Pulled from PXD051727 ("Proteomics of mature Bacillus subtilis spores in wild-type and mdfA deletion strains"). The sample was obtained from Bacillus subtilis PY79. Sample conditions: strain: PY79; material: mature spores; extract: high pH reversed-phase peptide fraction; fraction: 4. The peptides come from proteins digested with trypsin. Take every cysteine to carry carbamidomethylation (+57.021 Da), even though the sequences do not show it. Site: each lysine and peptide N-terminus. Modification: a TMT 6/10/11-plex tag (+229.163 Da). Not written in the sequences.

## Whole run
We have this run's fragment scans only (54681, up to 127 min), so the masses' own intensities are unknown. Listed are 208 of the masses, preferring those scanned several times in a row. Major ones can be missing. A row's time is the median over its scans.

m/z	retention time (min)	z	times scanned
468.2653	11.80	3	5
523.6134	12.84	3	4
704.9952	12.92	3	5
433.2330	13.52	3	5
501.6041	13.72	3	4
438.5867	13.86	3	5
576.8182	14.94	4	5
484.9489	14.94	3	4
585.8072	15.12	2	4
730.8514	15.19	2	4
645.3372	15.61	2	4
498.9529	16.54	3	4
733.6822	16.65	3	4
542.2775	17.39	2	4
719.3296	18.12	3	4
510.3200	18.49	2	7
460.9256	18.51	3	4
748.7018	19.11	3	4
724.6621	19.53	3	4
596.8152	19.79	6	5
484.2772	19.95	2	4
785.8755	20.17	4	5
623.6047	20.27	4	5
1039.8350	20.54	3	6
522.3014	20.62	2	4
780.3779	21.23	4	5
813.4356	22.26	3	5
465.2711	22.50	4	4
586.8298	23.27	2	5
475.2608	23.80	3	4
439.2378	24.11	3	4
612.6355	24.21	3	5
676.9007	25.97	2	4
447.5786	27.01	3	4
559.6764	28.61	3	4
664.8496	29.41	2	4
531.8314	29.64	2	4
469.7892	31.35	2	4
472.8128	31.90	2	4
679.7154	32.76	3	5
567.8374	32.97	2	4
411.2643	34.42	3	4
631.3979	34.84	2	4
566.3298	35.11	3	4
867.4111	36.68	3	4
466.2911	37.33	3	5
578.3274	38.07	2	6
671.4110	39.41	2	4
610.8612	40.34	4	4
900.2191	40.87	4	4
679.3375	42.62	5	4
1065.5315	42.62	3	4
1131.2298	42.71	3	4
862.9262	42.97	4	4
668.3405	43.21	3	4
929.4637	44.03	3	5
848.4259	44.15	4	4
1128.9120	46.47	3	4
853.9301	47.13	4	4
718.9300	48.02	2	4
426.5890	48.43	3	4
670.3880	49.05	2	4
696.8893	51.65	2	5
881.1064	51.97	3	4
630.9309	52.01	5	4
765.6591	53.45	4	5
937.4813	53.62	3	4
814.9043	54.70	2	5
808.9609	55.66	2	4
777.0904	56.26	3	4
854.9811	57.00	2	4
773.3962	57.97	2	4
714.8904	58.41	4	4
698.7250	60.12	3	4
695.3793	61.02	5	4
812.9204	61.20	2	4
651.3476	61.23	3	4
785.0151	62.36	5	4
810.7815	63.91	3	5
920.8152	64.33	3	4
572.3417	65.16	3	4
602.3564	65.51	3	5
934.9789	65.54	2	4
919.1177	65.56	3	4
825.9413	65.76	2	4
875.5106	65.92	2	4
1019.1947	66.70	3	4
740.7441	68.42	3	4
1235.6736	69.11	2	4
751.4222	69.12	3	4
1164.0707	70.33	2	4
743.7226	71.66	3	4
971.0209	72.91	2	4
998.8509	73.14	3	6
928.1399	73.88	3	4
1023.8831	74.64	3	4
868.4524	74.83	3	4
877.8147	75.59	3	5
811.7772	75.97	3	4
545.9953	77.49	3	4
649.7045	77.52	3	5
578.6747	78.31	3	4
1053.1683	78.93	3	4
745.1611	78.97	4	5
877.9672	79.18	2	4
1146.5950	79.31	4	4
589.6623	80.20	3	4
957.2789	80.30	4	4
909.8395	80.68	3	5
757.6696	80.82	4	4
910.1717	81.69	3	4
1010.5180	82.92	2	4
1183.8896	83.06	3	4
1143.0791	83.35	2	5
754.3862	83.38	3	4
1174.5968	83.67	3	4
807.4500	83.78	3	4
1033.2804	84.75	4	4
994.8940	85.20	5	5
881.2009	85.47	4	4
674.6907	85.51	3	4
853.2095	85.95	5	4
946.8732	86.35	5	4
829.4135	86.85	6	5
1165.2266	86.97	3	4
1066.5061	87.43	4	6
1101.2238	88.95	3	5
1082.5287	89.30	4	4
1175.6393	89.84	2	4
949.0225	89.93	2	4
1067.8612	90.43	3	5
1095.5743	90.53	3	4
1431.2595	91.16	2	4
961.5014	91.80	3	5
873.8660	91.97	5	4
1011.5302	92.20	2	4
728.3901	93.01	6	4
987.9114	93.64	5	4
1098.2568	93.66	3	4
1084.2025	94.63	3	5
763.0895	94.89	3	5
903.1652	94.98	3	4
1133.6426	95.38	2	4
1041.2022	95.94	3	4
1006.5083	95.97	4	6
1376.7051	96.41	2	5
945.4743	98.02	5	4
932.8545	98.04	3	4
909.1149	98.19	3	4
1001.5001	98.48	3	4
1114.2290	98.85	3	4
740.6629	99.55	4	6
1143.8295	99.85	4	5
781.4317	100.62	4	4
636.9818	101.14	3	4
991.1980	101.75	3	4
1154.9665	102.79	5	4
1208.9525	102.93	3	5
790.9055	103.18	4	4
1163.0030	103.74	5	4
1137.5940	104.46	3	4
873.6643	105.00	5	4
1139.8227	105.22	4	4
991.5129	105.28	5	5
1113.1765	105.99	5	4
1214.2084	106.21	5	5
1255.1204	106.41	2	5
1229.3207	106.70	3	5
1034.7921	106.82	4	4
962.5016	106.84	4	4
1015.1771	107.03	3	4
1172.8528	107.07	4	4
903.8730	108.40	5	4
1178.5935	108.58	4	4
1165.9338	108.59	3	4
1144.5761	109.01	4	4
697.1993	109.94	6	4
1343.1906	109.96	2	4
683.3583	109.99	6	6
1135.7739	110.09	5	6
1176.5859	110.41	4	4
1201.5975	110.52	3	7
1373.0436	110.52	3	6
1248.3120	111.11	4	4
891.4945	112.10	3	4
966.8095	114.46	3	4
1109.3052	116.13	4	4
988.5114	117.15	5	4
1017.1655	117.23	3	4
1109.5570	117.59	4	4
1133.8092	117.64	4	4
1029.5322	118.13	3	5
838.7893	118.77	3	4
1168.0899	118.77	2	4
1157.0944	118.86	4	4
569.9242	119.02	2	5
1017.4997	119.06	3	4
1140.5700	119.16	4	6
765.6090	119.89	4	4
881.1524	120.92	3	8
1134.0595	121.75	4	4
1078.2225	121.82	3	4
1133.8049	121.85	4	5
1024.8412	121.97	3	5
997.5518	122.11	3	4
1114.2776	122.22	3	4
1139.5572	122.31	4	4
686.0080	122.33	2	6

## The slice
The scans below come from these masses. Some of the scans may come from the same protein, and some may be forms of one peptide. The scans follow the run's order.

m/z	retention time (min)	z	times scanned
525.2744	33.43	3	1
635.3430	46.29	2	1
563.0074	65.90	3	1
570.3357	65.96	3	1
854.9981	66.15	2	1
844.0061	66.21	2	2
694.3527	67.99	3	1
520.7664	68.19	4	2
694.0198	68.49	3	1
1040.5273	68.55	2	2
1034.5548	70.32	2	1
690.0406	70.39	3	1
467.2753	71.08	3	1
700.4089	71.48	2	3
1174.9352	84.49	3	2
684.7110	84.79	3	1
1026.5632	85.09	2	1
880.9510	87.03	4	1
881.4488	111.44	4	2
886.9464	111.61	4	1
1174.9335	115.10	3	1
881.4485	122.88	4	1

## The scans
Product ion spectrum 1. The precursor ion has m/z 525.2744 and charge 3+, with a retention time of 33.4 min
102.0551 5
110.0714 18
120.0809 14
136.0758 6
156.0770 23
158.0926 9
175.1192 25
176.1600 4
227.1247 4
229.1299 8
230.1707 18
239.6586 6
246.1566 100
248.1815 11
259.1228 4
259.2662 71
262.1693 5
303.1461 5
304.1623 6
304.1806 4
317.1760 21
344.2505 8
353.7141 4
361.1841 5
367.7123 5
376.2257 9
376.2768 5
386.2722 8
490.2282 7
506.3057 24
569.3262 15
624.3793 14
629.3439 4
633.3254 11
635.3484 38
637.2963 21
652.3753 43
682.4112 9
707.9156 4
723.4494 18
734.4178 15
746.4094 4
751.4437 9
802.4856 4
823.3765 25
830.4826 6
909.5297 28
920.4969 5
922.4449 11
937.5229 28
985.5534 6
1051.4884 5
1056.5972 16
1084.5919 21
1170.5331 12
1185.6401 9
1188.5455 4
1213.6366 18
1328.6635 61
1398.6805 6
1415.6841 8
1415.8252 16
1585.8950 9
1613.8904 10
Candidate peptides:
#1 RHEVWFEDAR [99%]
What each peak is:
m/z 175.12: y1
m/z 246.16: y2
m/z 361.18: y3
m/z 490.23: y4
m/z 637.30: y5
m/z 823.38: y6
m/z 922.44: y7
m/z 1051.49: y8
m/z 1188.55: y9
m/z 386.27: b1
m/z 262.17: b2++
m/z 652.38: b3
m/z 751.44: b4
m/z 376.23: b4++
m/z 937.52: b5
m/z 1084.59: b6
m/z 1213.64: b7
m/z 1328.66: b8
m/z 158.09: y1-NH3
m/z 229.13: y2-NH3
m/z 1170.53: y9-H2O
m/z 506.31: b2-NH3
m/z 635.35: b3-NH3
m/z 734.42: b4-NH3
m/z 367.71: b4-NH3++
m/z 920.50: b5-NH3
m/z 624.38: a3
m/z 723.45: a4
m/z 909.53: a5
m/z 1056.60: a6
m/z 1185.64: a7
m/z 102.06: immonium E
m/z 110.07: immonium H
m/z 120.08: immonium F
m/z 230.17: cleaved tag

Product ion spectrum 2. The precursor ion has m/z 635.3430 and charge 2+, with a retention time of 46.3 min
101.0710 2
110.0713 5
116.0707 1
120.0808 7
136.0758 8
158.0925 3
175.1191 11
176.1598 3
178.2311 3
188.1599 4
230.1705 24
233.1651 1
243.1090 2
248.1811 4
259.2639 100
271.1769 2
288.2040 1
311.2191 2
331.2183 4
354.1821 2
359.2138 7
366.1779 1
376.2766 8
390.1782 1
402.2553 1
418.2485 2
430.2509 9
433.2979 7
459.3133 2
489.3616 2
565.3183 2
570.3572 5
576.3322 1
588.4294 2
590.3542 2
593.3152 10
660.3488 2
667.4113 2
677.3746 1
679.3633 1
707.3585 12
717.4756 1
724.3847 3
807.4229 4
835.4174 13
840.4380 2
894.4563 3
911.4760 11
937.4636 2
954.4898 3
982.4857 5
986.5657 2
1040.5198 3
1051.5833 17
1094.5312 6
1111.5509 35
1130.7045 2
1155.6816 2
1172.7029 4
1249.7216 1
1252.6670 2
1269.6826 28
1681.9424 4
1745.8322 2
Candidate peptides:
#1 EAYNQFLR [99%]
What each peak is:
m/z 175.12: y1
m/z 288.20: y2
m/z 677.37: y5
m/z 840.44: y6
m/z 911.48: y7
m/z 359.21: b1
m/z 430.25: b2
m/z 593.32: b3
m/z 707.36: b4
m/z 835.42: b5
m/z 982.49: b6
m/z 158.09: y1-NH3
m/z 271.18: y2-NH3
m/z 418.25: y3-NH3
m/z 660.35: y5-NH3
m/z 894.46: y7-NH3
m/z 331.22: a1
m/z 402.26: a2
m/z 565.32: a3
m/z 679.36: a4
m/z 807.42: a5
m/z 954.49: a6
m/z 1269.68: precursor
m/z 390.18: internal NQF
m/z 101.07: immonium Q
m/z 120.08: immonium F
m/z 136.08: immonium Y
m/z 230.17: cleaved tag

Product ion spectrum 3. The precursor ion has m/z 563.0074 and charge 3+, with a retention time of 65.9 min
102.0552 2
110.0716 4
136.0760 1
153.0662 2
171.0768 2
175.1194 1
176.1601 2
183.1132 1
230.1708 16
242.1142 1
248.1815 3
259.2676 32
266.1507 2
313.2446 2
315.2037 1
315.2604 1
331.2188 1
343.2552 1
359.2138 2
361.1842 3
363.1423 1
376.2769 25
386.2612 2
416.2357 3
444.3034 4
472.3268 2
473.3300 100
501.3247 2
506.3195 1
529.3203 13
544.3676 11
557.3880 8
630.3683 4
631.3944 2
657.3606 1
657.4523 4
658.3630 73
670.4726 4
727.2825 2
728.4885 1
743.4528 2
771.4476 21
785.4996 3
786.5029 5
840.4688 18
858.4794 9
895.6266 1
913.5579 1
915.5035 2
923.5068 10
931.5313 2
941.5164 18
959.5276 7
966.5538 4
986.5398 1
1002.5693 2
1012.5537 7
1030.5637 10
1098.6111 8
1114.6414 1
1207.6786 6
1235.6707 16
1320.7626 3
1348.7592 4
Candidate peptides:
#1 EGLEISTALAPK [99%]
What each peak is:
m/z 376.28: y1
m/z 473.33: y2
m/z 544.37: y3
m/z 657.45: y4
m/z 728.49: y5
m/z 359.21: b1
m/z 416.24: b2
m/z 529.32: b3
m/z 658.36: b4
m/z 771.45: b5
m/z 858.48: b6
m/z 959.53: b7
m/z 1030.56: b8
m/z 840.47: b6-H2O
m/z 941.52: b7-H2O
m/z 1012.55: b8-H2O
m/z 331.22: a1
m/z 501.32: a3
m/z 630.37: a4
m/z 743.45: a5
m/z 931.53: a7
m/z 1002.57: a8
m/z 102.06: immonium E
m/z 230.17: cleaved tag

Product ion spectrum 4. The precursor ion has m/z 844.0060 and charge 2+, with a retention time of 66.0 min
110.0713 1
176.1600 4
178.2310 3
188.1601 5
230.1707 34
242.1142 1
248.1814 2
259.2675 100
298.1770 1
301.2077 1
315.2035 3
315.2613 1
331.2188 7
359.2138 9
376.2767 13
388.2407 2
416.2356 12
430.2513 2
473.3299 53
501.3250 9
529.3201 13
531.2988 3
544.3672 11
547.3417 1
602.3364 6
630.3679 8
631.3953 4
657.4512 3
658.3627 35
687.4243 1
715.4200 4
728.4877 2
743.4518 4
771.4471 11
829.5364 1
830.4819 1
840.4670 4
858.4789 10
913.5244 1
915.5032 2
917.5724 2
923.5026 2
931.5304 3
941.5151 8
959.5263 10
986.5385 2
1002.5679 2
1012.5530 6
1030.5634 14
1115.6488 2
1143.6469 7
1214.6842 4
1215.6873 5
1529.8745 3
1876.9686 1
Same neutral mass as scan 3, in a different charge state and at about the same time. Shared peaks include that scan's b6, b7, b8, y1, y2, y3, y4 and y5.
Candidate peptides:
#1 EGLEISTALAPK [99%]
What each peak is:
m/z 376.28: y1
m/z 473.33: y2
m/z 544.37: y3
m/z 657.45: y4
m/z 728.49: y5
m/z 829.54: y6
m/z 359.21: b1
m/z 416.24: b2
m/z 529.32: b3
m/z 658.36: b4
m/z 771.45: b5
m/z 858.48: b6
m/z 959.53: b7
m/z 1030.56: b8
m/z 1143.65: b9
m/z 1214.68: b10
m/z 840.47: b6-H2O
m/z 941.52: b7-H2O
m/z 1012.55: b8-H2O
m/z 331.22: a1
m/z 388.24: a2
m/z 501.33: a3
m/z 630.37: a4
m/z 743.45: a5
m/z 830.48: a6
m/z 931.53: a7
m/z 1002.57: a8
m/z 1115.65: a9
m/z 230.17: cleaved tag
m/z 1215.69: b10 isotope

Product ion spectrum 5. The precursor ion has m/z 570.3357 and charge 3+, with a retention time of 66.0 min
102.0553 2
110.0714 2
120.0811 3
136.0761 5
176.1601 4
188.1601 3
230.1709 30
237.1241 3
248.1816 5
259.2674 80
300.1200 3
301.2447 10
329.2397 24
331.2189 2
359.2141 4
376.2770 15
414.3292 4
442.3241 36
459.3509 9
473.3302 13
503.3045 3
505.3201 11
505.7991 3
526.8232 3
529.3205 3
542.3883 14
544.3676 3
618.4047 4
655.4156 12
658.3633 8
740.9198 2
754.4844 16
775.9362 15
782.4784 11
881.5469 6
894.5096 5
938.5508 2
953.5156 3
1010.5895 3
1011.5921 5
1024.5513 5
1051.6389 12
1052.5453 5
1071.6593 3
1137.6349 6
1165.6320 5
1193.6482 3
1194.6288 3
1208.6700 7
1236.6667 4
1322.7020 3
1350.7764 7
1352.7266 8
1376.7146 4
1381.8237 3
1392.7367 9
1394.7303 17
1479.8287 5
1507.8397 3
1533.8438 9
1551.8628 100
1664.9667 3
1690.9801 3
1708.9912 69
Candidate peptides: no peptide assigned

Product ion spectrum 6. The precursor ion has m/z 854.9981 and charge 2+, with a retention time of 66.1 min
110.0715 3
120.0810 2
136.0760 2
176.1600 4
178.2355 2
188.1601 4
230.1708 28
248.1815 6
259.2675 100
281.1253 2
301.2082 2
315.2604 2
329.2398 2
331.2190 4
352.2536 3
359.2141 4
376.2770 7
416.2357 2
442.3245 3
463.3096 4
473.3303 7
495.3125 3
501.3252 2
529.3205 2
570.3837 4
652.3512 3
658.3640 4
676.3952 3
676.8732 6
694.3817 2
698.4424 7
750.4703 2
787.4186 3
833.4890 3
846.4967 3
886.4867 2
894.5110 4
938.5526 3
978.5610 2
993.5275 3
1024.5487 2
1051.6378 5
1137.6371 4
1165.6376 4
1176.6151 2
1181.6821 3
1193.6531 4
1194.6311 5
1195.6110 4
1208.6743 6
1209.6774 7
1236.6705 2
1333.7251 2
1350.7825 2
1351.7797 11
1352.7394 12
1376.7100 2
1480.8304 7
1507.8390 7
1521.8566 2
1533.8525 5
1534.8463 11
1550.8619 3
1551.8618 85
Candidate peptides: no peptide assigned

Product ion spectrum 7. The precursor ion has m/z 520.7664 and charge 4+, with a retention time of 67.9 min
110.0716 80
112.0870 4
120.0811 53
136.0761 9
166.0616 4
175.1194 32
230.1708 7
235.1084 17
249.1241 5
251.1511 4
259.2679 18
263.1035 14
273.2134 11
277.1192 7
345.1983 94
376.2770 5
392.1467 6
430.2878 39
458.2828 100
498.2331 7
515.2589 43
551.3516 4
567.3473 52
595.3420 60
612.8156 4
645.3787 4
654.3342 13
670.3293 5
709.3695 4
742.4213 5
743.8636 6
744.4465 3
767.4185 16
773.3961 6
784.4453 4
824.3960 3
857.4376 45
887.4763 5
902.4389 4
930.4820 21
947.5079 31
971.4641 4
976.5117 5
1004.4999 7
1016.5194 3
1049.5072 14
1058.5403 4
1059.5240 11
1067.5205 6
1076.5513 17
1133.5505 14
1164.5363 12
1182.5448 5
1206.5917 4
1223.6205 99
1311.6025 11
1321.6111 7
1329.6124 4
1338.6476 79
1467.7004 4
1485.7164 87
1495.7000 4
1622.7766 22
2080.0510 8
Candidate peptides:
#1 DIHFDFEYLRPQDR [99%]
What each peak is:
m/z 175.12: y1
m/z 515.26: y4
m/z 784.45: y6
m/z 947.51: y7
m/z 1076.55: y8
m/z 1223.62: y9
m/z 1338.65: y10
m/z 1485.72: y11
m/z 1622.78: y12
m/z 345.20: b1
m/z 458.28: b2
m/z 595.34: b3
m/z 857.44: b5
m/z 1004.50: b6
m/z 1133.55: b7
m/z 498.23: y4-NH3
m/z 654.33: y5-NH3
m/z 767.42: y6-NH3
m/z 930.48: y7-NH3
m/z 1058.54: y8-H2O
m/z 1059.52: y8-NH3
m/z 1206.59: y9-NH3
m/z 1321.61: y10-NH3
m/z 1467.70: y11-H2O
m/z 430.29: a2
m/z 567.35: a3
m/z 976.51: a6
m/z 2080.05: precursor
m/z 235.11: internal FD-CO
m/z 249.12: internal FE-CO
m/z 251.15: internal IH
m/z 263.10: internal FD
m/z 277.12: internal FE
m/z 392.15: internal DFE
m/z 110.07: immonium H
m/z 112.09: immonium R-NH3
m/z 120.08: immonium F
m/z 136.08: immonium Y
m/z 230.17: cleaved tag

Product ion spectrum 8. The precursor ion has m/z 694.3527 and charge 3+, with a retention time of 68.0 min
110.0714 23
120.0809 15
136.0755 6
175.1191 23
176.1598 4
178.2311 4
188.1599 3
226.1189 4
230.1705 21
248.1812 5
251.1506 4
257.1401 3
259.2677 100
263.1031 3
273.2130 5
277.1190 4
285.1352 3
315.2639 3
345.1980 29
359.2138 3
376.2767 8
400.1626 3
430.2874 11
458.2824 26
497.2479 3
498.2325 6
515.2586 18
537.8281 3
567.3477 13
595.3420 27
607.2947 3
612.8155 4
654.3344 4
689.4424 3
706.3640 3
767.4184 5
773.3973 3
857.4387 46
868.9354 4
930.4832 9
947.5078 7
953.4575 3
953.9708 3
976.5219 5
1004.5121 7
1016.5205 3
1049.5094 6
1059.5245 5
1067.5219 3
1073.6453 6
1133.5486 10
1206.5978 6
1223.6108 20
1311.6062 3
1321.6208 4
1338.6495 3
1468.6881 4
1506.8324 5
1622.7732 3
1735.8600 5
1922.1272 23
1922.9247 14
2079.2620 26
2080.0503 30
Candidate peptides:
#1 DIHFDFEYLRPQDR as its M+1 isotope [99%]
What each peak is:
m/z 175.12: y1
m/z 515.26: y4
m/z 947.51: y7
m/z 1223.61: y9
m/z 1338.65: y10
m/z 1622.77: y12
m/z 1735.86: y13
m/z 345.20: b1
m/z 458.28: b2
m/z 595.34: b3
m/z 857.44: b5
m/z 1004.51: b6
m/z 1133.55: b7
m/z 497.25: y4-H2O
m/z 498.23: y4-NH3
m/z 654.33: y5-NH3
m/z 767.42: y6-NH3
m/z 930.48: y7-NH3
m/z 1059.52: y8-NH3
m/z 1206.60: y9-NH3
m/z 1321.62: y10-NH3
m/z 1468.69: y11-NH3
m/z 430.29: a2
m/z 567.35: a3
m/z 2080.05: precursor
m/z 226.12: internal PQ
m/z 251.15: internal IH
m/z 257.14: internal HF-CO
m/z 263.10: internal FD
m/z 277.12: internal FE
m/z 285.14: internal HF
m/z 400.16: internal HFD
m/z 110.07: immonium H
m/z 120.08: immonium F
m/z 136.08: immonium Y
m/z 230.17: cleaved tag

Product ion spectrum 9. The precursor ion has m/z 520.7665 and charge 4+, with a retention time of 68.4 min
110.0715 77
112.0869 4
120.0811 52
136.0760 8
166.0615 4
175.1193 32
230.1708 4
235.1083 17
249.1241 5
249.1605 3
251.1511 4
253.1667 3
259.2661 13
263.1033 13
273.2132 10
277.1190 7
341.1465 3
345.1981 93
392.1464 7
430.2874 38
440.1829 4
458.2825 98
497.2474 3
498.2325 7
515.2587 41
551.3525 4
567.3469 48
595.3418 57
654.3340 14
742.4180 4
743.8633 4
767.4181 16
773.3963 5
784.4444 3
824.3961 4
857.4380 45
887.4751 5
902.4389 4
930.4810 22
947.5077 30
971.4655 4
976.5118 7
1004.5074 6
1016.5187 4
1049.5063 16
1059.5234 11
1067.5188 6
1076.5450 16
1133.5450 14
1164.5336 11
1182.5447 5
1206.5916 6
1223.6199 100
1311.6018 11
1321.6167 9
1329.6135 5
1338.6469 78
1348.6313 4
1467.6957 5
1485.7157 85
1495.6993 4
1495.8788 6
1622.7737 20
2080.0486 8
The same precursor as scan 7. Recurring here: scan 7's y4, y6, y7, y8, y9, y10, y11 and y12.
Candidate peptides:
#1 DIHFDFEYLRPQDR [99%]
What each peak is:
m/z 175.12: y1
m/z 515.26: y4
m/z 784.44: y6
m/z 947.51: y7
m/z 1076.55: y8
m/z 1223.62: y9
m/z 1338.65: y10
m/z 1485.72: y11
m/z 1622.77: y12
m/z 345.20: b1
m/z 458.28: b2
m/z 595.34: b3
m/z 857.44: b5
m/z 1004.51: b6
m/z 1133.55: b7
m/z 497.25: y4-H2O
m/z 498.23: y4-NH3
m/z 654.33: y5-NH3
m/z 767.42: y6-NH3
m/z 930.48: y7-NH3
m/z 1059.52: y8-NH3
m/z 1206.59: y9-NH3
m/z 1321.62: y10-NH3
m/z 1467.70: y11-H2O
m/z 430.29: a2
m/z 567.35: a3
m/z 976.51: a6
m/z 2080.05: precursor
m/z 235.11: internal FD-CO
m/z 249.12: internal FE-CO
m/z 251.15: internal IH
m/z 263.10: internal FD
m/z 277.12: internal FE
m/z 341.15: internal PQD
m/z 392.15: internal DFE
m/z 440.18: internal FEY
m/z 110.07: immonium H
m/z 112.09: immonium R-NH3
m/z 120.08: immonium F
m/z 136.08: immonium Y
m/z 230.17: cleaved tag

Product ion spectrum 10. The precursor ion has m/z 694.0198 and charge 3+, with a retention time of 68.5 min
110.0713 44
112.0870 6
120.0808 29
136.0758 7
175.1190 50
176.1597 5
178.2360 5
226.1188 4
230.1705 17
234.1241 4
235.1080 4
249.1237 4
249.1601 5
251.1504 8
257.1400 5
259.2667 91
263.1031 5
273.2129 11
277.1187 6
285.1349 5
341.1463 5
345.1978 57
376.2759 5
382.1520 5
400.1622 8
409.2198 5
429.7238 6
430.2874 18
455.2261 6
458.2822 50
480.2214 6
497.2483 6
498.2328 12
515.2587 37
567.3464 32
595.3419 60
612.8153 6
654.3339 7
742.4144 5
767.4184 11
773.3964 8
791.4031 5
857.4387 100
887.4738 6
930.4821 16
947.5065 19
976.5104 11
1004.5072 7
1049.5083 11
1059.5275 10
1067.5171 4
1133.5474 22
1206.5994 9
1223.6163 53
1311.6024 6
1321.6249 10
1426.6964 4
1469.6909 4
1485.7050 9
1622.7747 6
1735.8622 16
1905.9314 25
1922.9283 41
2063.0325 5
Same neutral mass as scan 9, at another charge and at about the same time. Shared peaks include scan 9's b6, b7, y1, y4, y7, y9, y11 and y12.
Candidate peptides:
#1 DIHFDFEYLRPQDR [99%]
What each peak is:
m/z 175.12: y1
m/z 515.26: y4
m/z 947.51: y7
m/z 1223.62: y9
m/z 1485.71: y11
m/z 1622.77: y12
m/z 1735.86: y13
m/z 345.20: b1
m/z 458.28: b2
m/z 595.34: b3
m/z 742.41: b4
m/z 857.44: b5
m/z 1004.51: b6
m/z 1133.55: b7
m/z 1905.93: b13
m/z 497.25: y4-H2O
m/z 498.23: y4-NH3
m/z 654.33: y5-NH3
m/z 767.42: y6-NH3
m/z 930.48: y7-NH3
m/z 1059.53: y8-NH3
m/z 1206.60: y9-NH3
m/z 1321.62: y10-NH3
m/z 430.29: a2
m/z 567.35: a3
m/z 976.51: a6
m/z 226.12: internal PQ
m/z 235.11: internal FD-CO
m/z 249.12: internal FE-CO
m/z 251.15: internal IH
m/z 257.14: internal HF-CO
m/z 263.10: internal FD
m/z 277.12: internal FE
m/z 285.13: internal HF
m/z 341.15: internal PQD
m/z 400.16: internal HFD
m/z 110.07: immonium H
m/z 112.09: immonium R-NH3
m/z 120.08: immonium F
m/z 136.08: immonium Y
m/z 230.17: cleaved tag

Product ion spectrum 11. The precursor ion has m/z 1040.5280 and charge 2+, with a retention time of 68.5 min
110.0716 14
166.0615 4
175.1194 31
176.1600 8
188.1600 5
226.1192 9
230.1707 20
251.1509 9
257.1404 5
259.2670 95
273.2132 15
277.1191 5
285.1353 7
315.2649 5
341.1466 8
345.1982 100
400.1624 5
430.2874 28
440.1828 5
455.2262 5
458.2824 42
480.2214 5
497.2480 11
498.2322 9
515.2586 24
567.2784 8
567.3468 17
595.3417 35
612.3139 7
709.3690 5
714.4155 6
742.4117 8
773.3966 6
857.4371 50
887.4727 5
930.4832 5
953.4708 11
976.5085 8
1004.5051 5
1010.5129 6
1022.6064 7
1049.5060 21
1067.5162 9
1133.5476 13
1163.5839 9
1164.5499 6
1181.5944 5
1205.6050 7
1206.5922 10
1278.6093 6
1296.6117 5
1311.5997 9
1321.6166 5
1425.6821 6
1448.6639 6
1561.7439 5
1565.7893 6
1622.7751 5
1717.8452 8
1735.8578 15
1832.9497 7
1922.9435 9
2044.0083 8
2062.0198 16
The same neutral mass as scan 10, in a different charge state and at about the same time. Shared peaks include scan 10's b4, b5, b6, b7, y1, y4, y12 and y13.
Candidate peptides:
#1 DIHFDFEYLRPQDR [99%]
What each peak is:
m/z 175.12: y1
m/z 515.26: y4
m/z 612.31: y9++
m/z 1622.78: y12
m/z 1735.86: y13
m/z 345.20: b1
m/z 458.28: b2
m/z 595.34: b3
m/z 742.41: b4
m/z 857.44: b5
m/z 1004.51: b6
m/z 1133.55: b7
m/z 567.28: b7++
m/z 1296.61: b8
m/z 1565.79: b10
m/z 953.47: b13++
m/z 497.25: y4-H2O
m/z 498.23: y4-NH3
m/z 930.48: y7-NH3
m/z 1205.61: y9-H2O
m/z 1206.59: y9-NH3
m/z 1321.62: y10-NH3
m/z 1717.85: y13-H2O
m/z 1278.61: b8-H2O
m/z 430.29: a2
m/z 567.35: a3
m/z 714.42: a4
m/z 976.51: a6
m/z 226.12: internal PQ
m/z 251.15: internal IH
m/z 257.14: internal HF-CO
m/z 277.12: internal FE
m/z 285.14: internal HF
m/z 341.15: internal PQD
m/z 400.16: internal HFD
m/z 440.18: internal FEY
m/z 110.07: immonium H
m/z 230.17: cleaved tag

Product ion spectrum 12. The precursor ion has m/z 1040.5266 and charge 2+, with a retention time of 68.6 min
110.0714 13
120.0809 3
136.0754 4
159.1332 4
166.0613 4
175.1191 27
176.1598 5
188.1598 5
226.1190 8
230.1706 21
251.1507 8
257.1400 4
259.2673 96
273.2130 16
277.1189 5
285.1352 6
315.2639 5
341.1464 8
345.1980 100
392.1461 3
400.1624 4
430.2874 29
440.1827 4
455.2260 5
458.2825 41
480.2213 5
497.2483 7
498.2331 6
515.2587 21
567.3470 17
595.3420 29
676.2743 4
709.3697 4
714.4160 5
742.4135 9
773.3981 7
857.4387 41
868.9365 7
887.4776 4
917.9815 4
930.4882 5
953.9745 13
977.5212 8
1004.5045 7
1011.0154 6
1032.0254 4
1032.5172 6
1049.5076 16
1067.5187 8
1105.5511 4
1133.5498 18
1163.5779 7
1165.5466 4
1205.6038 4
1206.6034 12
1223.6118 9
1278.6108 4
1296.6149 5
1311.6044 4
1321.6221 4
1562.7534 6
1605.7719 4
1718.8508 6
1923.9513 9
Same neutral mass as scan 10, at another charge and at about the same time. Recurring here: that scan's b3, b4, b5, b6, b7, y1, y4 and y9.
Candidate peptides:
#1 DIHFDFEYLRPQDR [99%]
What each peak is:
m/z 175.12: y1
m/z 515.26: y4
m/z 1223.61: y9
m/z 345.20: b1
m/z 458.28: b2
m/z 595.34: b3
m/z 742.41: b4
m/z 857.44: b5
m/z 1004.50: b6
m/z 1133.55: b7
m/z 1296.61: b8
m/z 497.25: y4-H2O
m/z 498.23: y4-NH3
m/z 930.49: y7-NH3
m/z 1205.60: y9-H2O
m/z 1206.60: y9-NH3
m/z 1321.62: y10-NH3
m/z 1278.61: b8-H2O
m/z 430.29: a2
m/z 567.35: a3
m/z 714.42: a4
m/z 1105.55: a7
m/z 1032.03: precursor-NH3++
m/z 226.12: internal PQ
m/z 251.15: internal IH
m/z 257.14: internal HF-CO
m/z 277.12: internal FE
m/z 285.14: internal HF
m/z 341.15: internal PQD
m/z 392.15: internal DFE
m/z 400.16: internal HFD
m/z 440.18: internal FEY
m/z 110.07: immonium H
m/z 120.08: immonium F
m/z 136.08: immonium Y
m/z 230.17: cleaved tag

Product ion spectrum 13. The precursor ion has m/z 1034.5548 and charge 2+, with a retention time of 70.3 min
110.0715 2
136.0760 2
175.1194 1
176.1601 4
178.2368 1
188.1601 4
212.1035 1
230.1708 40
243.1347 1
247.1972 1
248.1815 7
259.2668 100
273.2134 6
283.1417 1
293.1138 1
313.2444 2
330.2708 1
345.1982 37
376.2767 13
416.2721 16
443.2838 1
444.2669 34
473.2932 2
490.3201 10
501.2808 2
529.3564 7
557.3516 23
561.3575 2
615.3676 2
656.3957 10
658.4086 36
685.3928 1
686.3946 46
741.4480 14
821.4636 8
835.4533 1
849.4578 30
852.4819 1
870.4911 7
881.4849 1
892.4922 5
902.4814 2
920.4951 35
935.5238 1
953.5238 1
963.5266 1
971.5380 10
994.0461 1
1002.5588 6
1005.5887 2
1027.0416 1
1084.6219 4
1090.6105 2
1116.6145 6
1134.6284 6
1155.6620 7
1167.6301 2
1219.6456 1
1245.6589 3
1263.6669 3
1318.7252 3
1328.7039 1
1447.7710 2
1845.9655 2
Candidate peptides:
#1 DVIEYALTEM(ox)PANK [99%]
What each peak is:
m/z 376.28: y1
m/z 490.32: y2
m/z 561.36: y3
m/z 658.41: y4
m/z 345.20: b1
m/z 444.27: b2
m/z 557.35: b3
m/z 686.39: b4
m/z 849.46: b5
m/z 920.50: b6
m/z 1134.63: b8
m/z 1263.67: b9
m/z 473.29: y2-NH3
m/z 741.45: y5-CH4SO
m/z 870.49: y6-CH4SO
m/z 971.54: y7-CH4SO
m/z 1084.62: y8-CH4SO
m/z 1155.66: y9-CH4SO
m/z 1318.73: y10-CH4SO
m/z 1447.77: y11-CH4SO
m/z 902.48: b6-H2O
m/z 1116.61: b8-H2O
m/z 1245.66: b9-H2O
m/z 416.27: a2
m/z 529.36: a3
m/z 821.46: a5
m/z 1002.56: precursor-CH4SO++
m/z 243.13: internal IE
m/z 283.14: internal PAN
m/z 293.11: internal EY
m/z 136.08: immonium Y
m/z 230.17: cleaved tag

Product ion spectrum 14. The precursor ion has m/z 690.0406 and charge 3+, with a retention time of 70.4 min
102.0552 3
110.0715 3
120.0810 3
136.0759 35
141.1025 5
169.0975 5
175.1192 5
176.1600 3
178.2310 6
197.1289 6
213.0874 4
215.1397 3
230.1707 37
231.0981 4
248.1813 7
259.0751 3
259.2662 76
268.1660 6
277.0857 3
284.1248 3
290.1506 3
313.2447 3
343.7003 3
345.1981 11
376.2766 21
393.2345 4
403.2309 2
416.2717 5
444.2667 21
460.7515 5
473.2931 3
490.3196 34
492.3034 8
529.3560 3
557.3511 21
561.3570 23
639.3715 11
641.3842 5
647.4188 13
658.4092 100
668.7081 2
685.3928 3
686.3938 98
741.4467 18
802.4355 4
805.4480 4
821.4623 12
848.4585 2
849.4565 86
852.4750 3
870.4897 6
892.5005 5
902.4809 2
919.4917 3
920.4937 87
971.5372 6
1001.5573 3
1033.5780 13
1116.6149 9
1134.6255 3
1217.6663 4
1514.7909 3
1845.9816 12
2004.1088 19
The same neutral mass as scan 13, at another charge and at about the same time. Recurring here: scan 13's b4, b5, b6, b8, y1, y2, y3 and y4.
Candidate peptides:
#1 DVIEYALTEM(ox)PANK [99%]
What each peak is:
m/z 376.28: y1
m/z 490.32: y2
m/z 561.36: y3
m/z 658.41: y4
m/z 805.45: y5
m/z 403.23: y5++
m/z 345.20: b1
m/z 444.27: b2
m/z 557.35: b3
m/z 686.39: b4
m/z 849.46: b5
m/z 920.49: b6
m/z 1033.58: b7
m/z 1134.63: b8
m/z 473.29: y2-NH3
m/z 641.38: y4-NH3
m/z 741.45: y5-CH4SO
m/z 870.49: y6-CH4SO
m/z 971.54: y7-CH4SO
m/z 902.48: b6-H2O
m/z 1116.61: b8-H2O
m/z 1514.79: b12-CH4SO
m/z 416.27: a2
m/z 529.36: a3
m/z 821.46: a5
m/z 892.50: a6
m/z 668.71: precursor-CH4SO+++
m/z 141.10: internal PA-CO
m/z 169.10: internal PA
m/z 197.13: internal LT-H2O
m/z 213.09: internal TE-H2O
m/z 215.14: internal LT
m/z 231.10: internal TE
m/z 259.08: internal EM(ox)-H2O
m/z 277.09: internal EM(ox)
m/z 102.06: immonium E
m/z 136.08: immonium Y
m/z 230.17: cleaved tag

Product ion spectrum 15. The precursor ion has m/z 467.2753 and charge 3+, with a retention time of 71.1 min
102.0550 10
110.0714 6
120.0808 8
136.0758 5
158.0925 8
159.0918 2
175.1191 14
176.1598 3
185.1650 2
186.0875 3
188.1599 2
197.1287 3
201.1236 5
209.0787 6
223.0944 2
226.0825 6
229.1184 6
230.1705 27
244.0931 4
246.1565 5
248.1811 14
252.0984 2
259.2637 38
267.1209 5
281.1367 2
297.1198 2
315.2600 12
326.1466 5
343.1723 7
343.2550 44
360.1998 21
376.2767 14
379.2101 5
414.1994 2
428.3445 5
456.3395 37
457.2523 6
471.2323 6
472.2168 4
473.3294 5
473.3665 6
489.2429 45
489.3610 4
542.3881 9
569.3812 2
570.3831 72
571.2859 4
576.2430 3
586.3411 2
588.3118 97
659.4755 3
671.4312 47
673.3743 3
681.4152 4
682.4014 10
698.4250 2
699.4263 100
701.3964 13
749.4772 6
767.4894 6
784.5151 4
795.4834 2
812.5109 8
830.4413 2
Candidate peptides:
#1 LLNEIVENAR [99%]
What each peak is:
m/z 175.12: y1
m/z 246.16: y2
m/z 360.20: y3
m/z 489.24: y4
m/z 588.31: y5
m/z 701.40: y6
m/z 830.44: y7
m/z 343.26: b1
m/z 456.34: b2
m/z 570.38: b3
m/z 699.43: b4
m/z 812.51: b5
m/z 158.09: y1-NH3
m/z 343.17: y3-NH3
m/z 471.23: y4-H2O
m/z 472.22: y4-NH3
m/z 571.29: y5-NH3
m/z 681.42: b4-H2O
m/z 682.40: b4-NH3
m/z 795.48: b5-NH3
m/z 315.26: a1
m/z 428.34: a2
m/z 542.39: a3
m/z 671.43: a4
m/z 784.52: a5
m/z 186.09: internal NA
m/z 201.12: internal VE-CO
m/z 226.08: internal NE-H2O
m/z 229.12: internal VE
m/z 244.09: internal NE
m/z 414.20: internal VENA
m/z 102.06: immonium E
m/z 230.17: cleaved tag

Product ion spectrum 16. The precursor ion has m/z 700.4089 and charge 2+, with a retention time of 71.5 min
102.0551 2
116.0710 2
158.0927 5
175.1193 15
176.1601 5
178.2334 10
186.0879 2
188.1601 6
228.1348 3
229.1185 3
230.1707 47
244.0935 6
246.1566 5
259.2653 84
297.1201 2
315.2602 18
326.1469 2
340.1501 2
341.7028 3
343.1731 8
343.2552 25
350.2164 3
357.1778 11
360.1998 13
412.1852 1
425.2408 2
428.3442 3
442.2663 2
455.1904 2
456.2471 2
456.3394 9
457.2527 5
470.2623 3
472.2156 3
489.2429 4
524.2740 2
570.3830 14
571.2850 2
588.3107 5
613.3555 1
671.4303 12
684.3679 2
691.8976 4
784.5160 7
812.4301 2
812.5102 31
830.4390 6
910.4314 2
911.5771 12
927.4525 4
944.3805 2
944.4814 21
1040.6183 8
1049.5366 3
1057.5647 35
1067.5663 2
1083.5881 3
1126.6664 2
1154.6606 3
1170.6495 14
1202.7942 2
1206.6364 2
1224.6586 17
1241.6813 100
Same neutral mass as scan 15, in a different charge state and at about the same time. Recurring here: scan 15's b3, b5, y1, y2, y3, y4, y5 and y7.
Candidate peptides:
#1 LLNEIVENAR [99%]
What each peak is:
m/z 175.12: y1
m/z 246.16: y2
m/z 360.20: y3
m/z 489.24: y4
m/z 588.31: y5
m/z 830.44: y7
m/z 944.48: y8
m/z 1057.56: y9
m/z 343.26: b1
m/z 456.34: b2
m/z 570.38: b3
m/z 812.51: b5
m/z 911.58: b6
m/z 1040.62: b7
m/z 1154.66: b8
m/z 158.09: y1-NH3
m/z 343.17: y3-NH3
m/z 472.22: y4-NH3
m/z 571.29: y5-NH3
m/z 684.37: y6-NH3
m/z 812.43: y7-H2O
m/z 927.45: y8-NH3
m/z 315.26: a1
m/z 428.34: a2
m/z 784.52: a5
m/z 1126.67: a8
m/z 691.90: precursor-NH3++
m/z 186.09: internal NA
m/z 228.13: internal LN
m/z 229.12: internal VE
m/z 244.09: internal NE
m/z 357.18: internal LNE
m/z 456.25: internal NEIV
m/z 470.26: internal LNEI
m/z 102.06: immonium E
m/z 230.17: cleaved tag

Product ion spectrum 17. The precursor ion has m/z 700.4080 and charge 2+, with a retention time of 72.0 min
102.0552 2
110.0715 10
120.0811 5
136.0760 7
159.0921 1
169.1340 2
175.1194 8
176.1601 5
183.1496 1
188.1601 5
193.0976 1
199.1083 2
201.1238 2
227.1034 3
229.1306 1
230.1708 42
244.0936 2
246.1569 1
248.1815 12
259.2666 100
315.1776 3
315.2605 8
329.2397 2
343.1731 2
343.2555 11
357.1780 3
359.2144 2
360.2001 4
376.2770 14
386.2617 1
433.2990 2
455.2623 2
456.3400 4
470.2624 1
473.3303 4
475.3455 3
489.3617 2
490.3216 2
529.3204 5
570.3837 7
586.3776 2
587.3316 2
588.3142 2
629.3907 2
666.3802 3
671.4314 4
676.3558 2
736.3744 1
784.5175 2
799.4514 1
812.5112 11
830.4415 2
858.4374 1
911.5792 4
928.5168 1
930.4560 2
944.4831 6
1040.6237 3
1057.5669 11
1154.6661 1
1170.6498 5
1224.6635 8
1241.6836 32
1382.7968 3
The same precursor as scan 16. Recurring here: scan 16's b8, y1, y2, y3, y5, y7, y8 and y9.
Candidate peptides:
#1 LLNEIVENAR [99%]
What each peak is:
m/z 175.12: y1
m/z 246.16: y2
m/z 360.20: y3
m/z 588.31: y5
m/z 830.44: y7
m/z 944.48: y8
m/z 1057.57: y9
m/z 343.26: b1
m/z 456.34: b2
m/z 570.38: b3
m/z 812.51: b5
m/z 911.58: b6
m/z 1040.62: b7
m/z 1154.67: b8
m/z 229.13: y2-NH3
m/z 343.17: y3-NH3
m/z 315.26: a1
m/z 784.52: a5
m/z 357.18: internal LNE
m/z 470.26: internal LNEI
m/z 102.06: immonium E
m/z 230.17: cleaved tag

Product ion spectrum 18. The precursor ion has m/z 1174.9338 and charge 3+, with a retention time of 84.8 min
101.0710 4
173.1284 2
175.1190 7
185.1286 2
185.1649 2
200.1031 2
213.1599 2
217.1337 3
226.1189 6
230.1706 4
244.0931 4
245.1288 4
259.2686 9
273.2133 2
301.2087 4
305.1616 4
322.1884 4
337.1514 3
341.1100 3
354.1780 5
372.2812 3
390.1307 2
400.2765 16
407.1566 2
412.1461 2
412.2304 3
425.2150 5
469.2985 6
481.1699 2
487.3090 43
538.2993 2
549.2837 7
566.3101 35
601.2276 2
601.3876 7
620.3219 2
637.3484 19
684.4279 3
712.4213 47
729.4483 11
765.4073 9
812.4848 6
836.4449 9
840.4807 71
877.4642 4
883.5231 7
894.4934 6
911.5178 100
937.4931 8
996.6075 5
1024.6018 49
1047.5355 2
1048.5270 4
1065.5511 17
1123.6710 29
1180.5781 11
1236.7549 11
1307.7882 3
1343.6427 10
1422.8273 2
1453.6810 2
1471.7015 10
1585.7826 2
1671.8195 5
Candidate peptides:
#1 AVSPQQAIVIADQN(deam)NASIQYDQTAQAPFFR as its M+1 isotope [65%]
#2 AVSPQQAIVIADQ(deam)NNASIQYDQTAQAPFFR as its M+1 isotope [15%]
What each peak is (first sequence):
m/z 175.12: y1
m/z 322.19: y2
m/z 566.31: y4
m/z 637.35: y5
m/z 765.41: y6
m/z 836.44: y7
m/z 937.49: y8
m/z 1065.55: y9
m/z 1180.58: y10
m/z 1343.64: y11
m/z 1471.70: y12
m/z 1671.82: y14
m/z 301.21: b1
m/z 400.28: b2
m/z 487.31: b3
m/z 712.42: b5
m/z 840.48: b6
m/z 911.52: b7
m/z 1024.60: b8
m/z 1123.67: b9
m/z 1236.75: b10
m/z 1307.79: b11
m/z 1422.83: b12
m/z 305.16: y2-NH3
m/z 549.28: y4-NH3
m/z 620.32: y5-NH3
m/z 1047.54: y9-H2O
m/z 1048.53: y9-NH3
m/z 1453.68: y12-H2O
m/z 469.30: b3-H2O
m/z 894.49: b7-NH3
m/z 273.21: a1
m/z 372.28: a2
m/z 684.43: a5
m/z 812.48: a6
m/z 883.52: a7
m/z 996.61: a8
m/z 185.13: internal AI
m/z 185.16: internal IV-CO
m/z 200.10: internal QA
m/z 213.16: internal IV
m/z 217.13: internal PF-CO
m/z 226.12: internal PQ
m/z 244.09: internal DQ
m/z 245.13: internal PF
m/z 354.18: internal PQQ
m/z 407.16: internal QYD
m/z 425.22: internal PQQA
m/z 538.30: internal PQQAI
m/z 101.07: immonium Q
m/z 230.17: cleaved tag

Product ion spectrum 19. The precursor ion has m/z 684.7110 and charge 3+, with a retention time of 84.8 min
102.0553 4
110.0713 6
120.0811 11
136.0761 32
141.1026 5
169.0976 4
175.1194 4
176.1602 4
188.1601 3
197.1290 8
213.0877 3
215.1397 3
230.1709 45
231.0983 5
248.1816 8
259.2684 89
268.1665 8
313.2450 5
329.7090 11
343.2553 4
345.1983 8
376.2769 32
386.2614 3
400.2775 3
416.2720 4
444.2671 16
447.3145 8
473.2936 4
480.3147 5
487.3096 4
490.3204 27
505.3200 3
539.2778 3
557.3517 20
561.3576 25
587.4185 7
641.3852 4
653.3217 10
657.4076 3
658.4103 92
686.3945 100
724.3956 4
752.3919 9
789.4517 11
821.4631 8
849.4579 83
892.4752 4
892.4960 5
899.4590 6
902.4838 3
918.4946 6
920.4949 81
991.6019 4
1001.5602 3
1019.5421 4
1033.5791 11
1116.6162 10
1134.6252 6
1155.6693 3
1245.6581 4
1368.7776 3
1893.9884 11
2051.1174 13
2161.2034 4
Relative to scan 13, this peptide measures about 15.98 Da lighter. The peaks in common include scan 13's b4, b5, b6, b8, y1, y2, y3 and y4.
Candidate peptides:
#1 DVIEYALTEMPANK [99%]
What each peak is:
m/z 376.28: y1
m/z 490.32: y2
m/z 561.36: y3
m/z 658.41: y4
m/z 329.71: y4++
m/z 789.45: y5
m/z 918.49: y6
m/z 1019.54: y7
m/z 345.20: b1
m/z 444.27: b2
m/z 557.35: b3
m/z 686.39: b4
m/z 849.46: b5
m/z 920.49: b6
m/z 1033.58: b7
m/z 1134.63: b8
m/z 473.29: y2-NH3
m/z 641.39: y4-NH3
m/z 902.48: b6-H2O
m/z 1116.62: b8-H2O
m/z 1245.66: b9-H2O
m/z 416.27: a2
m/z 821.46: a5
m/z 892.50: a6
m/z 141.10: internal PA-CO
m/z 169.10: internal PA
m/z 197.13: internal LT-H2O
m/z 213.09: internal TE-H2O
m/z 215.14: internal LT
m/z 231.10: internal TE
m/z 102.06: immonium E
m/z 136.08: immonium Y
m/z 230.17: cleaved tag

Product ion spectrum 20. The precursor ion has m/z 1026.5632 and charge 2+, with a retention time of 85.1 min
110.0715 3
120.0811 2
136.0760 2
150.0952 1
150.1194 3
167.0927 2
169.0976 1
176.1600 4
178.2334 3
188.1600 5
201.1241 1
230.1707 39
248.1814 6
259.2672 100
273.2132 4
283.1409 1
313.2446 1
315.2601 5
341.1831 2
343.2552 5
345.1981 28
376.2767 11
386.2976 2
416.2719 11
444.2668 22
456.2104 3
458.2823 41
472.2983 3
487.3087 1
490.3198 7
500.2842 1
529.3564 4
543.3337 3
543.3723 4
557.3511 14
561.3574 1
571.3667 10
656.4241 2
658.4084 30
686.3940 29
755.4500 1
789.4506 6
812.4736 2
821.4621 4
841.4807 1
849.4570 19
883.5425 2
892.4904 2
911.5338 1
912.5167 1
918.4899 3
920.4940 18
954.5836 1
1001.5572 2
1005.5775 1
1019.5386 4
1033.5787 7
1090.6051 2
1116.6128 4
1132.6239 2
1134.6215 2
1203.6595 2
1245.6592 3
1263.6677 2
The same neutral mass as scan 19, at another charge and at about the same time. Recurring here: scan 19's b8, y1, y2, y3, y4, y5, y6 and y7.
Candidate peptides:
#1 DVIEYALTEMPANK [99%]
What each peak is:
m/z 376.28: y1
m/z 490.32: y2
m/z 561.36: y3
m/z 658.41: y4
m/z 789.45: y5
m/z 918.49: y6
m/z 1019.54: y7
m/z 1132.62: y8
m/z 1203.66: y9
m/z 345.20: b1
m/z 444.27: b2
m/z 557.35: b3
m/z 686.39: b4
m/z 849.46: b5
m/z 920.49: b6
m/z 1033.58: b7
m/z 1134.62: b8
m/z 1263.67: b9
m/z 1116.61: b8-H2O
m/z 1245.66: b9-H2O
m/z 416.27: a2
m/z 529.36: a3
m/z 821.46: a5
m/z 1005.58: a7
m/z 169.10: internal PA
m/z 283.14: internal PAN
m/z 136.08: immonium Y
m/z 230.17: cleaved tag

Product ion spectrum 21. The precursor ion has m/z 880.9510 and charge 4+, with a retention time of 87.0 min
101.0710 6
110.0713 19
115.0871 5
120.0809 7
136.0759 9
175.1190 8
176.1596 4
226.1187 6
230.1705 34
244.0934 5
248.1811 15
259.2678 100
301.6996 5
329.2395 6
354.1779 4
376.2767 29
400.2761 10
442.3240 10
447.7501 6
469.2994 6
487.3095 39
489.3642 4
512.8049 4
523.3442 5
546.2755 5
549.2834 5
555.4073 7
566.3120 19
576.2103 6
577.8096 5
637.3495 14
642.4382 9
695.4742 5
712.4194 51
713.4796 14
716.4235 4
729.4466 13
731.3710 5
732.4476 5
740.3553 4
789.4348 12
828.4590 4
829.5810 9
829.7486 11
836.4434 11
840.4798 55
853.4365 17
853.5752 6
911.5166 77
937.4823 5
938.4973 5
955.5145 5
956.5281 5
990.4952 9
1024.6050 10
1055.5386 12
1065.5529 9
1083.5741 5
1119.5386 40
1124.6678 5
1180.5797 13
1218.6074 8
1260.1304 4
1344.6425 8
Candidate peptides:
#1 AVSPQQAIVIADQNNASIQYDQTAQAPFFR [90%]
What each peak is:
m/z 175.12: y1
m/z 566.31: y4
m/z 637.35: y5
m/z 836.44: y7
m/z 937.48: y8
m/z 1065.55: y9
m/z 1180.58: y10
m/z 400.28: b2
m/z 487.31: b3
m/z 712.42: b5
m/z 840.48: b6
m/z 911.52: b7
m/z 1024.61: b8
m/z 549.28: y4-NH3
m/z 469.30: b3-H2O
m/z 226.12: internal PQ
m/z 244.09: internal DQ
m/z 354.18: internal PQQ
m/z 101.07: immonium Q
m/z 120.08: immonium F
m/z 136.08: immonium Y
m/z 230.17: cleaved tag

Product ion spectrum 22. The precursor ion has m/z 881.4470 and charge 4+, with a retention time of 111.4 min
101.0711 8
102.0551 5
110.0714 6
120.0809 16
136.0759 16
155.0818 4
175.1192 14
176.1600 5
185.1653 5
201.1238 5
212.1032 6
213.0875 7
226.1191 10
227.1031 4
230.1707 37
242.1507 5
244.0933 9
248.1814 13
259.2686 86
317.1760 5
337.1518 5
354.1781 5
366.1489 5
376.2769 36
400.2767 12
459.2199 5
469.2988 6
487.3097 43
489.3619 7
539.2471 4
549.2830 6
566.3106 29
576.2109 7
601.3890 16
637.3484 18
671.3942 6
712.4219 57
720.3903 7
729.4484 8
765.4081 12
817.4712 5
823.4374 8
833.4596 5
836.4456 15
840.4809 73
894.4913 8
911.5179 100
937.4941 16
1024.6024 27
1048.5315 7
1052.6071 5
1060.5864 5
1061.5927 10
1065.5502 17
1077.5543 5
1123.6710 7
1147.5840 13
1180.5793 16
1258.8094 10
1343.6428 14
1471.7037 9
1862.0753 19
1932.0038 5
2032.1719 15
Compared with scan 21, this peptide measures about 1.98 Da heavier. The peaks in common include scan 21's b8, y1, y4, y5, y7, y8, y9 and y10.
Candidate peptides:
#1 AVSPQQAIVIADQN(deam)N(deam)ASIQYDQTAQAPFFR [70%]
#2 AVSPQQAIVIADQ(deam)NN(deam)ASIQYDQTAQAPFFR [15%]
The peaks do not settle the modification site.
What each peak is (first sequence):
m/z 175.12: y1
m/z 566.31: y4
m/z 637.35: y5
m/z 765.41: y6
m/z 836.45: y7
m/z 937.49: y8
m/z 1065.55: y9
m/z 1180.58: y10
m/z 1343.64: y11
m/z 1471.70: y12
m/z 400.28: b2
m/z 487.31: b3
m/z 712.42: b5
m/z 840.48: b6
m/z 911.52: b7
m/z 1024.60: b8
m/z 1123.67: b9
m/z 549.28: y4-NH3
m/z 1048.53: y9-NH3
m/z 469.30: b3-H2O
m/z 894.49: b7-NH3
m/z 201.12: internal SI
m/z 226.12: internal PQ
m/z 242.15: internal IQ
m/z 244.09: internal DQ
m/z 354.18: internal PQQ
m/z 101.07: immonium Q
m/z 120.08: immonium F
m/z 136.08: immonium Y
m/z 230.17: cleaved tag

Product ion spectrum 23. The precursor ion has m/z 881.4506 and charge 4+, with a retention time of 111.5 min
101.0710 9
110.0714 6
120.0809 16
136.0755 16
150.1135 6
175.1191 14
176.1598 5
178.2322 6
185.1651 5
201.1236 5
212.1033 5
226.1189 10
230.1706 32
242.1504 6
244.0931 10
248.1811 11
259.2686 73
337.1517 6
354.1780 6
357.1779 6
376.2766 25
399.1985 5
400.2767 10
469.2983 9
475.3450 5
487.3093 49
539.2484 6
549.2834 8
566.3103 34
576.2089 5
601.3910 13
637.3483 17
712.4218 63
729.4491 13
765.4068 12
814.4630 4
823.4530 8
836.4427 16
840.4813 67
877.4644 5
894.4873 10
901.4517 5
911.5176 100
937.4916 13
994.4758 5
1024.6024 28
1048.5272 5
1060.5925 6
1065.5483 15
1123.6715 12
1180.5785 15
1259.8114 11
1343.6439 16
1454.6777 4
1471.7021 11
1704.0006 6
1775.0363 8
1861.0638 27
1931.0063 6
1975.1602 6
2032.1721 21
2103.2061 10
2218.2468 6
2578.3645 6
Candidate peptides:
#1 AVSPQQAIVIADQNN(deam)ASIQYDQTAQAPFFR as its M+1 isotope [50%]
#2 AVSPQQAIVIADQN(deam)N(deam)ASIQYDQTAQAPFFR [20%]
#3 AVSPQQAIVIADQ(deam)NNASIQYDQTAQAPFFR as its M+1 isotope [10%]
What each peak is (first sequence):
m/z 175.12: y1
m/z 566.31: y4
m/z 637.35: y5
m/z 765.41: y6
m/z 836.44: y7
m/z 937.49: y8
m/z 1065.55: y9
m/z 1180.58: y10
m/z 1343.64: y11
m/z 1471.70: y12
m/z 400.28: b2
m/z 487.31: b3
m/z 712.42: b5
m/z 840.48: b6
m/z 911.52: b7
m/z 1024.60: b8
m/z 1123.67: b9
m/z 549.28: y4-NH3
m/z 1048.53: y9-NH3
m/z 1454.68: y12-NH3
m/z 469.30: b3-H2O
m/z 823.45: b6-NH3
m/z 894.49: b7-NH3
m/z 201.12: internal SI
m/z 226.12: internal PQ
m/z 242.15: internal IQ
m/z 244.09: internal DQ
m/z 354.18: internal PQQ
m/z 101.07: immonium Q
m/z 120.08: immonium F
m/z 136.08: immonium Y
m/z 230.17: cleaved tag

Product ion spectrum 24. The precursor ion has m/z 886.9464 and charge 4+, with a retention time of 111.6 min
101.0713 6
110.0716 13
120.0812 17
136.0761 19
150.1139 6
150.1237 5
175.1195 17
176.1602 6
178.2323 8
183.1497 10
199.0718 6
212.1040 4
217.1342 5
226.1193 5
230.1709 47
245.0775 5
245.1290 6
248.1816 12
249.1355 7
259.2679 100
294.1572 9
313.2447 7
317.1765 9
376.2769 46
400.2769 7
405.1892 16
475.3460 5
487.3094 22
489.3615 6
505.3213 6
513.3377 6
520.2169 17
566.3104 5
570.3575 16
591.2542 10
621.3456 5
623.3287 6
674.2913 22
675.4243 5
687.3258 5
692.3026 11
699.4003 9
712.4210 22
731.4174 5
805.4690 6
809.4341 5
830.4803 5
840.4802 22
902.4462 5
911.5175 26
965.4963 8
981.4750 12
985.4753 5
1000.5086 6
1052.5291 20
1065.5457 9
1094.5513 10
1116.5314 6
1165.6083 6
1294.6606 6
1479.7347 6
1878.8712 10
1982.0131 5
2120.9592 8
Candidate peptides:
#1 AVSPQQAIVIADQNNASIQYDQTAQAPFFR with an aluminium ion in place of three protons (+23.958 Da); the site is not settled [40%]
What each peak is:
m/z 175.12: y1
m/z 566.31: y4
m/z 1065.55: y9
m/z 400.28: b2
m/z 487.31: b3
m/z 712.42: b5
m/z 840.48: b6
m/z 911.52: b7
m/z 101.07: immonium Q
m/z 120.08: immonium F
m/z 136.08: immonium Y
m/z 230.17: cleaved tag

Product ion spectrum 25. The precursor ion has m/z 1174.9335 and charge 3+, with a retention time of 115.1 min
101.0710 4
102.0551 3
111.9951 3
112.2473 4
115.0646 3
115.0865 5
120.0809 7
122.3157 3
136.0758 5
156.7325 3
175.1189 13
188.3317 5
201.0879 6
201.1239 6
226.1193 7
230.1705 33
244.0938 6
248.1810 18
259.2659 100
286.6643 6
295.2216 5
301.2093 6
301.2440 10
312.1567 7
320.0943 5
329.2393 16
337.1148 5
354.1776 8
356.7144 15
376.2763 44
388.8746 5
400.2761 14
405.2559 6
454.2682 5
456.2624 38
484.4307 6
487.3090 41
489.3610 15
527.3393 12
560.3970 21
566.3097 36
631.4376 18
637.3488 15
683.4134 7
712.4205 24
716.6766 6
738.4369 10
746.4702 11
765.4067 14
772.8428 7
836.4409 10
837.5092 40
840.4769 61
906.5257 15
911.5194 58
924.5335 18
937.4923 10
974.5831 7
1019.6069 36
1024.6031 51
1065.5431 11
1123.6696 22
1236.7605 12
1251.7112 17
Candidate peptides:
#1 AVSPQQAIVIADQN(deam)NASIQYDQTAQAPFFR as its M+1 isotope [60%]
#2 AVSPQQAIVIADQ(deam)NNASIQYDQTAQAPFFR as its M+1 isotope [15%]
#3 AVSPQQAIVIADQN(deam)N(deam)ASIQYDQTAQAPFFR [5%]
What each peak is (first sequence):
m/z 175.12: y1
m/z 566.31: y4
m/z 637.35: y5
m/z 765.41: y6
m/z 836.44: y7
m/z 937.49: y8
m/z 1065.54: y9
m/z 301.21: b1
m/z 400.28: b2
m/z 487.31: b3
m/z 712.42: b5
m/z 840.48: b6
m/z 911.52: b7
m/z 1024.60: b8
m/z 1123.67: b9
m/z 1236.76: b10
m/z 354.18: internal PQQ
m/z 101.07: immonium Q
m/z 120.08: immonium F
m/z 136.08: immonium Y
m/z 230.17: cleaved tag

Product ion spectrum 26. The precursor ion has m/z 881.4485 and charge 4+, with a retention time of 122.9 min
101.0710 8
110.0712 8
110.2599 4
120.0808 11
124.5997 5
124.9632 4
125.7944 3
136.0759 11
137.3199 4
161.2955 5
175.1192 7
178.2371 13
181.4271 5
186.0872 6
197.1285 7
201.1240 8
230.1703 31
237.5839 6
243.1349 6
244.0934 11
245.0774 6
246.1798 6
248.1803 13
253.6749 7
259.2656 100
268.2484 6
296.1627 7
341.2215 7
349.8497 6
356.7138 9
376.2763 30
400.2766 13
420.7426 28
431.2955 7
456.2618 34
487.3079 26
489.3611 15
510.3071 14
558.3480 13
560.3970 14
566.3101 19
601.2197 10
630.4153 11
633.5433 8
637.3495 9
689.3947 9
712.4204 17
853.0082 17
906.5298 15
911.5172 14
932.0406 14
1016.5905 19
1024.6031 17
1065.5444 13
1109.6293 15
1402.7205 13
Candidate peptides:
#1 AVSPQQAIVIADQN(deam)N(deam)ASIQYDQTAQAPFFR [35%]
#2 AVSPQQAIVIADQN(deam)NASIQYDQTAQAPFFR as its M+1 isotope [15%]
#3 AVSPQQAIVIADQ(deam)N(deam)NASIQYDQTAQAPFFR [10%]
#4 AVSPQQAIVIADQ(deam)NN(deam)ASIQYDQTAQAPFFR [10%]
What each peak is (first sequence):
m/z 175.12: y1
m/z 566.31: y4
m/z 637.35: y5
m/z 1065.54: y9
m/z 400.28: b2
m/z 487.31: b3
m/z 712.42: b5
m/z 911.52: b7
m/z 1024.60: b8
m/z 101.07: immonium Q
m/z 120.08: immonium F
m/z 136.08: immonium Y
m/z 230.17: cleaved tag

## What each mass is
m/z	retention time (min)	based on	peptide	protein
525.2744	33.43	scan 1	RHEVWFEDAR	sleL
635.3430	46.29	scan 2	EAYNQFLR	sleL
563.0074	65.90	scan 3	EGLEISTALAPK	sleL
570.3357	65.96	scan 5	unknown	-
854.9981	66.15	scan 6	unknown	-
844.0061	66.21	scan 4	EGLEISTALAPK	sleL
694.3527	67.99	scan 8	DIHFDFEYLRPQDR as its M+1 isotope	sleL
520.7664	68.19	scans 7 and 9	DIHFDFEYLRPQDR	sleL
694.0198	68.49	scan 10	DIHFDFEYLRPQDR	sleL
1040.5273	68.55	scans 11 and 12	DIHFDFEYLRPQDR	sleL
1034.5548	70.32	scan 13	DVIEYALTEM(ox)PANK	sleL
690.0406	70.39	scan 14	DVIEYALTEM(ox)PANK	sleL
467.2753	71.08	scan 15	LLNEIVENAR	sleL
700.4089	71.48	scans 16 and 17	LLNEIVENAR	sleL
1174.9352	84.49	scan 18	AVSPQQAIVIADQN(deam)NASIQYDQTAQAPFFR as its M+1 isotope (uncertain)	sleL
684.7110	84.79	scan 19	DVIEYALTEMPANK	sleL
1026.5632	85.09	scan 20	DVIEYALTEMPANK	sleL
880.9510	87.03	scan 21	AVSPQQAIVIADQNNASIQYDQTAQAPFFR	sleL
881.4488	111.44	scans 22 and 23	AVSPQQAIVIADQN(deam)N(deam)ASIQYDQTAQAPFFR (site uncertain)	sleL
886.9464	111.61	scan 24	AVSPQQAIVIADQNNASIQYDQTAQAPFFR with an aluminium ion in place of three protons (+23.958 Da) (unlocalised) (only a guess)	sleL, if the peptide is right
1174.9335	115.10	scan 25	AVSPQQAIVIADQN(deam)NASIQYDQTAQAPFFR as its M+1 isotope (uncertain)	sleL, if the peptide is right
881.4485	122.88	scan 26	AVSPQQAIVIADQN(deam)N(deam)ASIQYDQTAQAPFFR (only a guess)	sleL, if the peptide is right

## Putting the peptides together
- Scans 1, 2, 3, 4, 7, 8, 9, 10, 11, 12, 13, 14, 15, 16, 17, 18, 19, 20, 21 and 22: 7 peptides of Cortical fragment-lytic enzyme (sleL, P37531). These scans cover residues 196-205, 211-232, 241-252, 302-315, 340-369 and 377-386 of its 431 residues. Scans 23, 24, 25 and 26 may belong here too.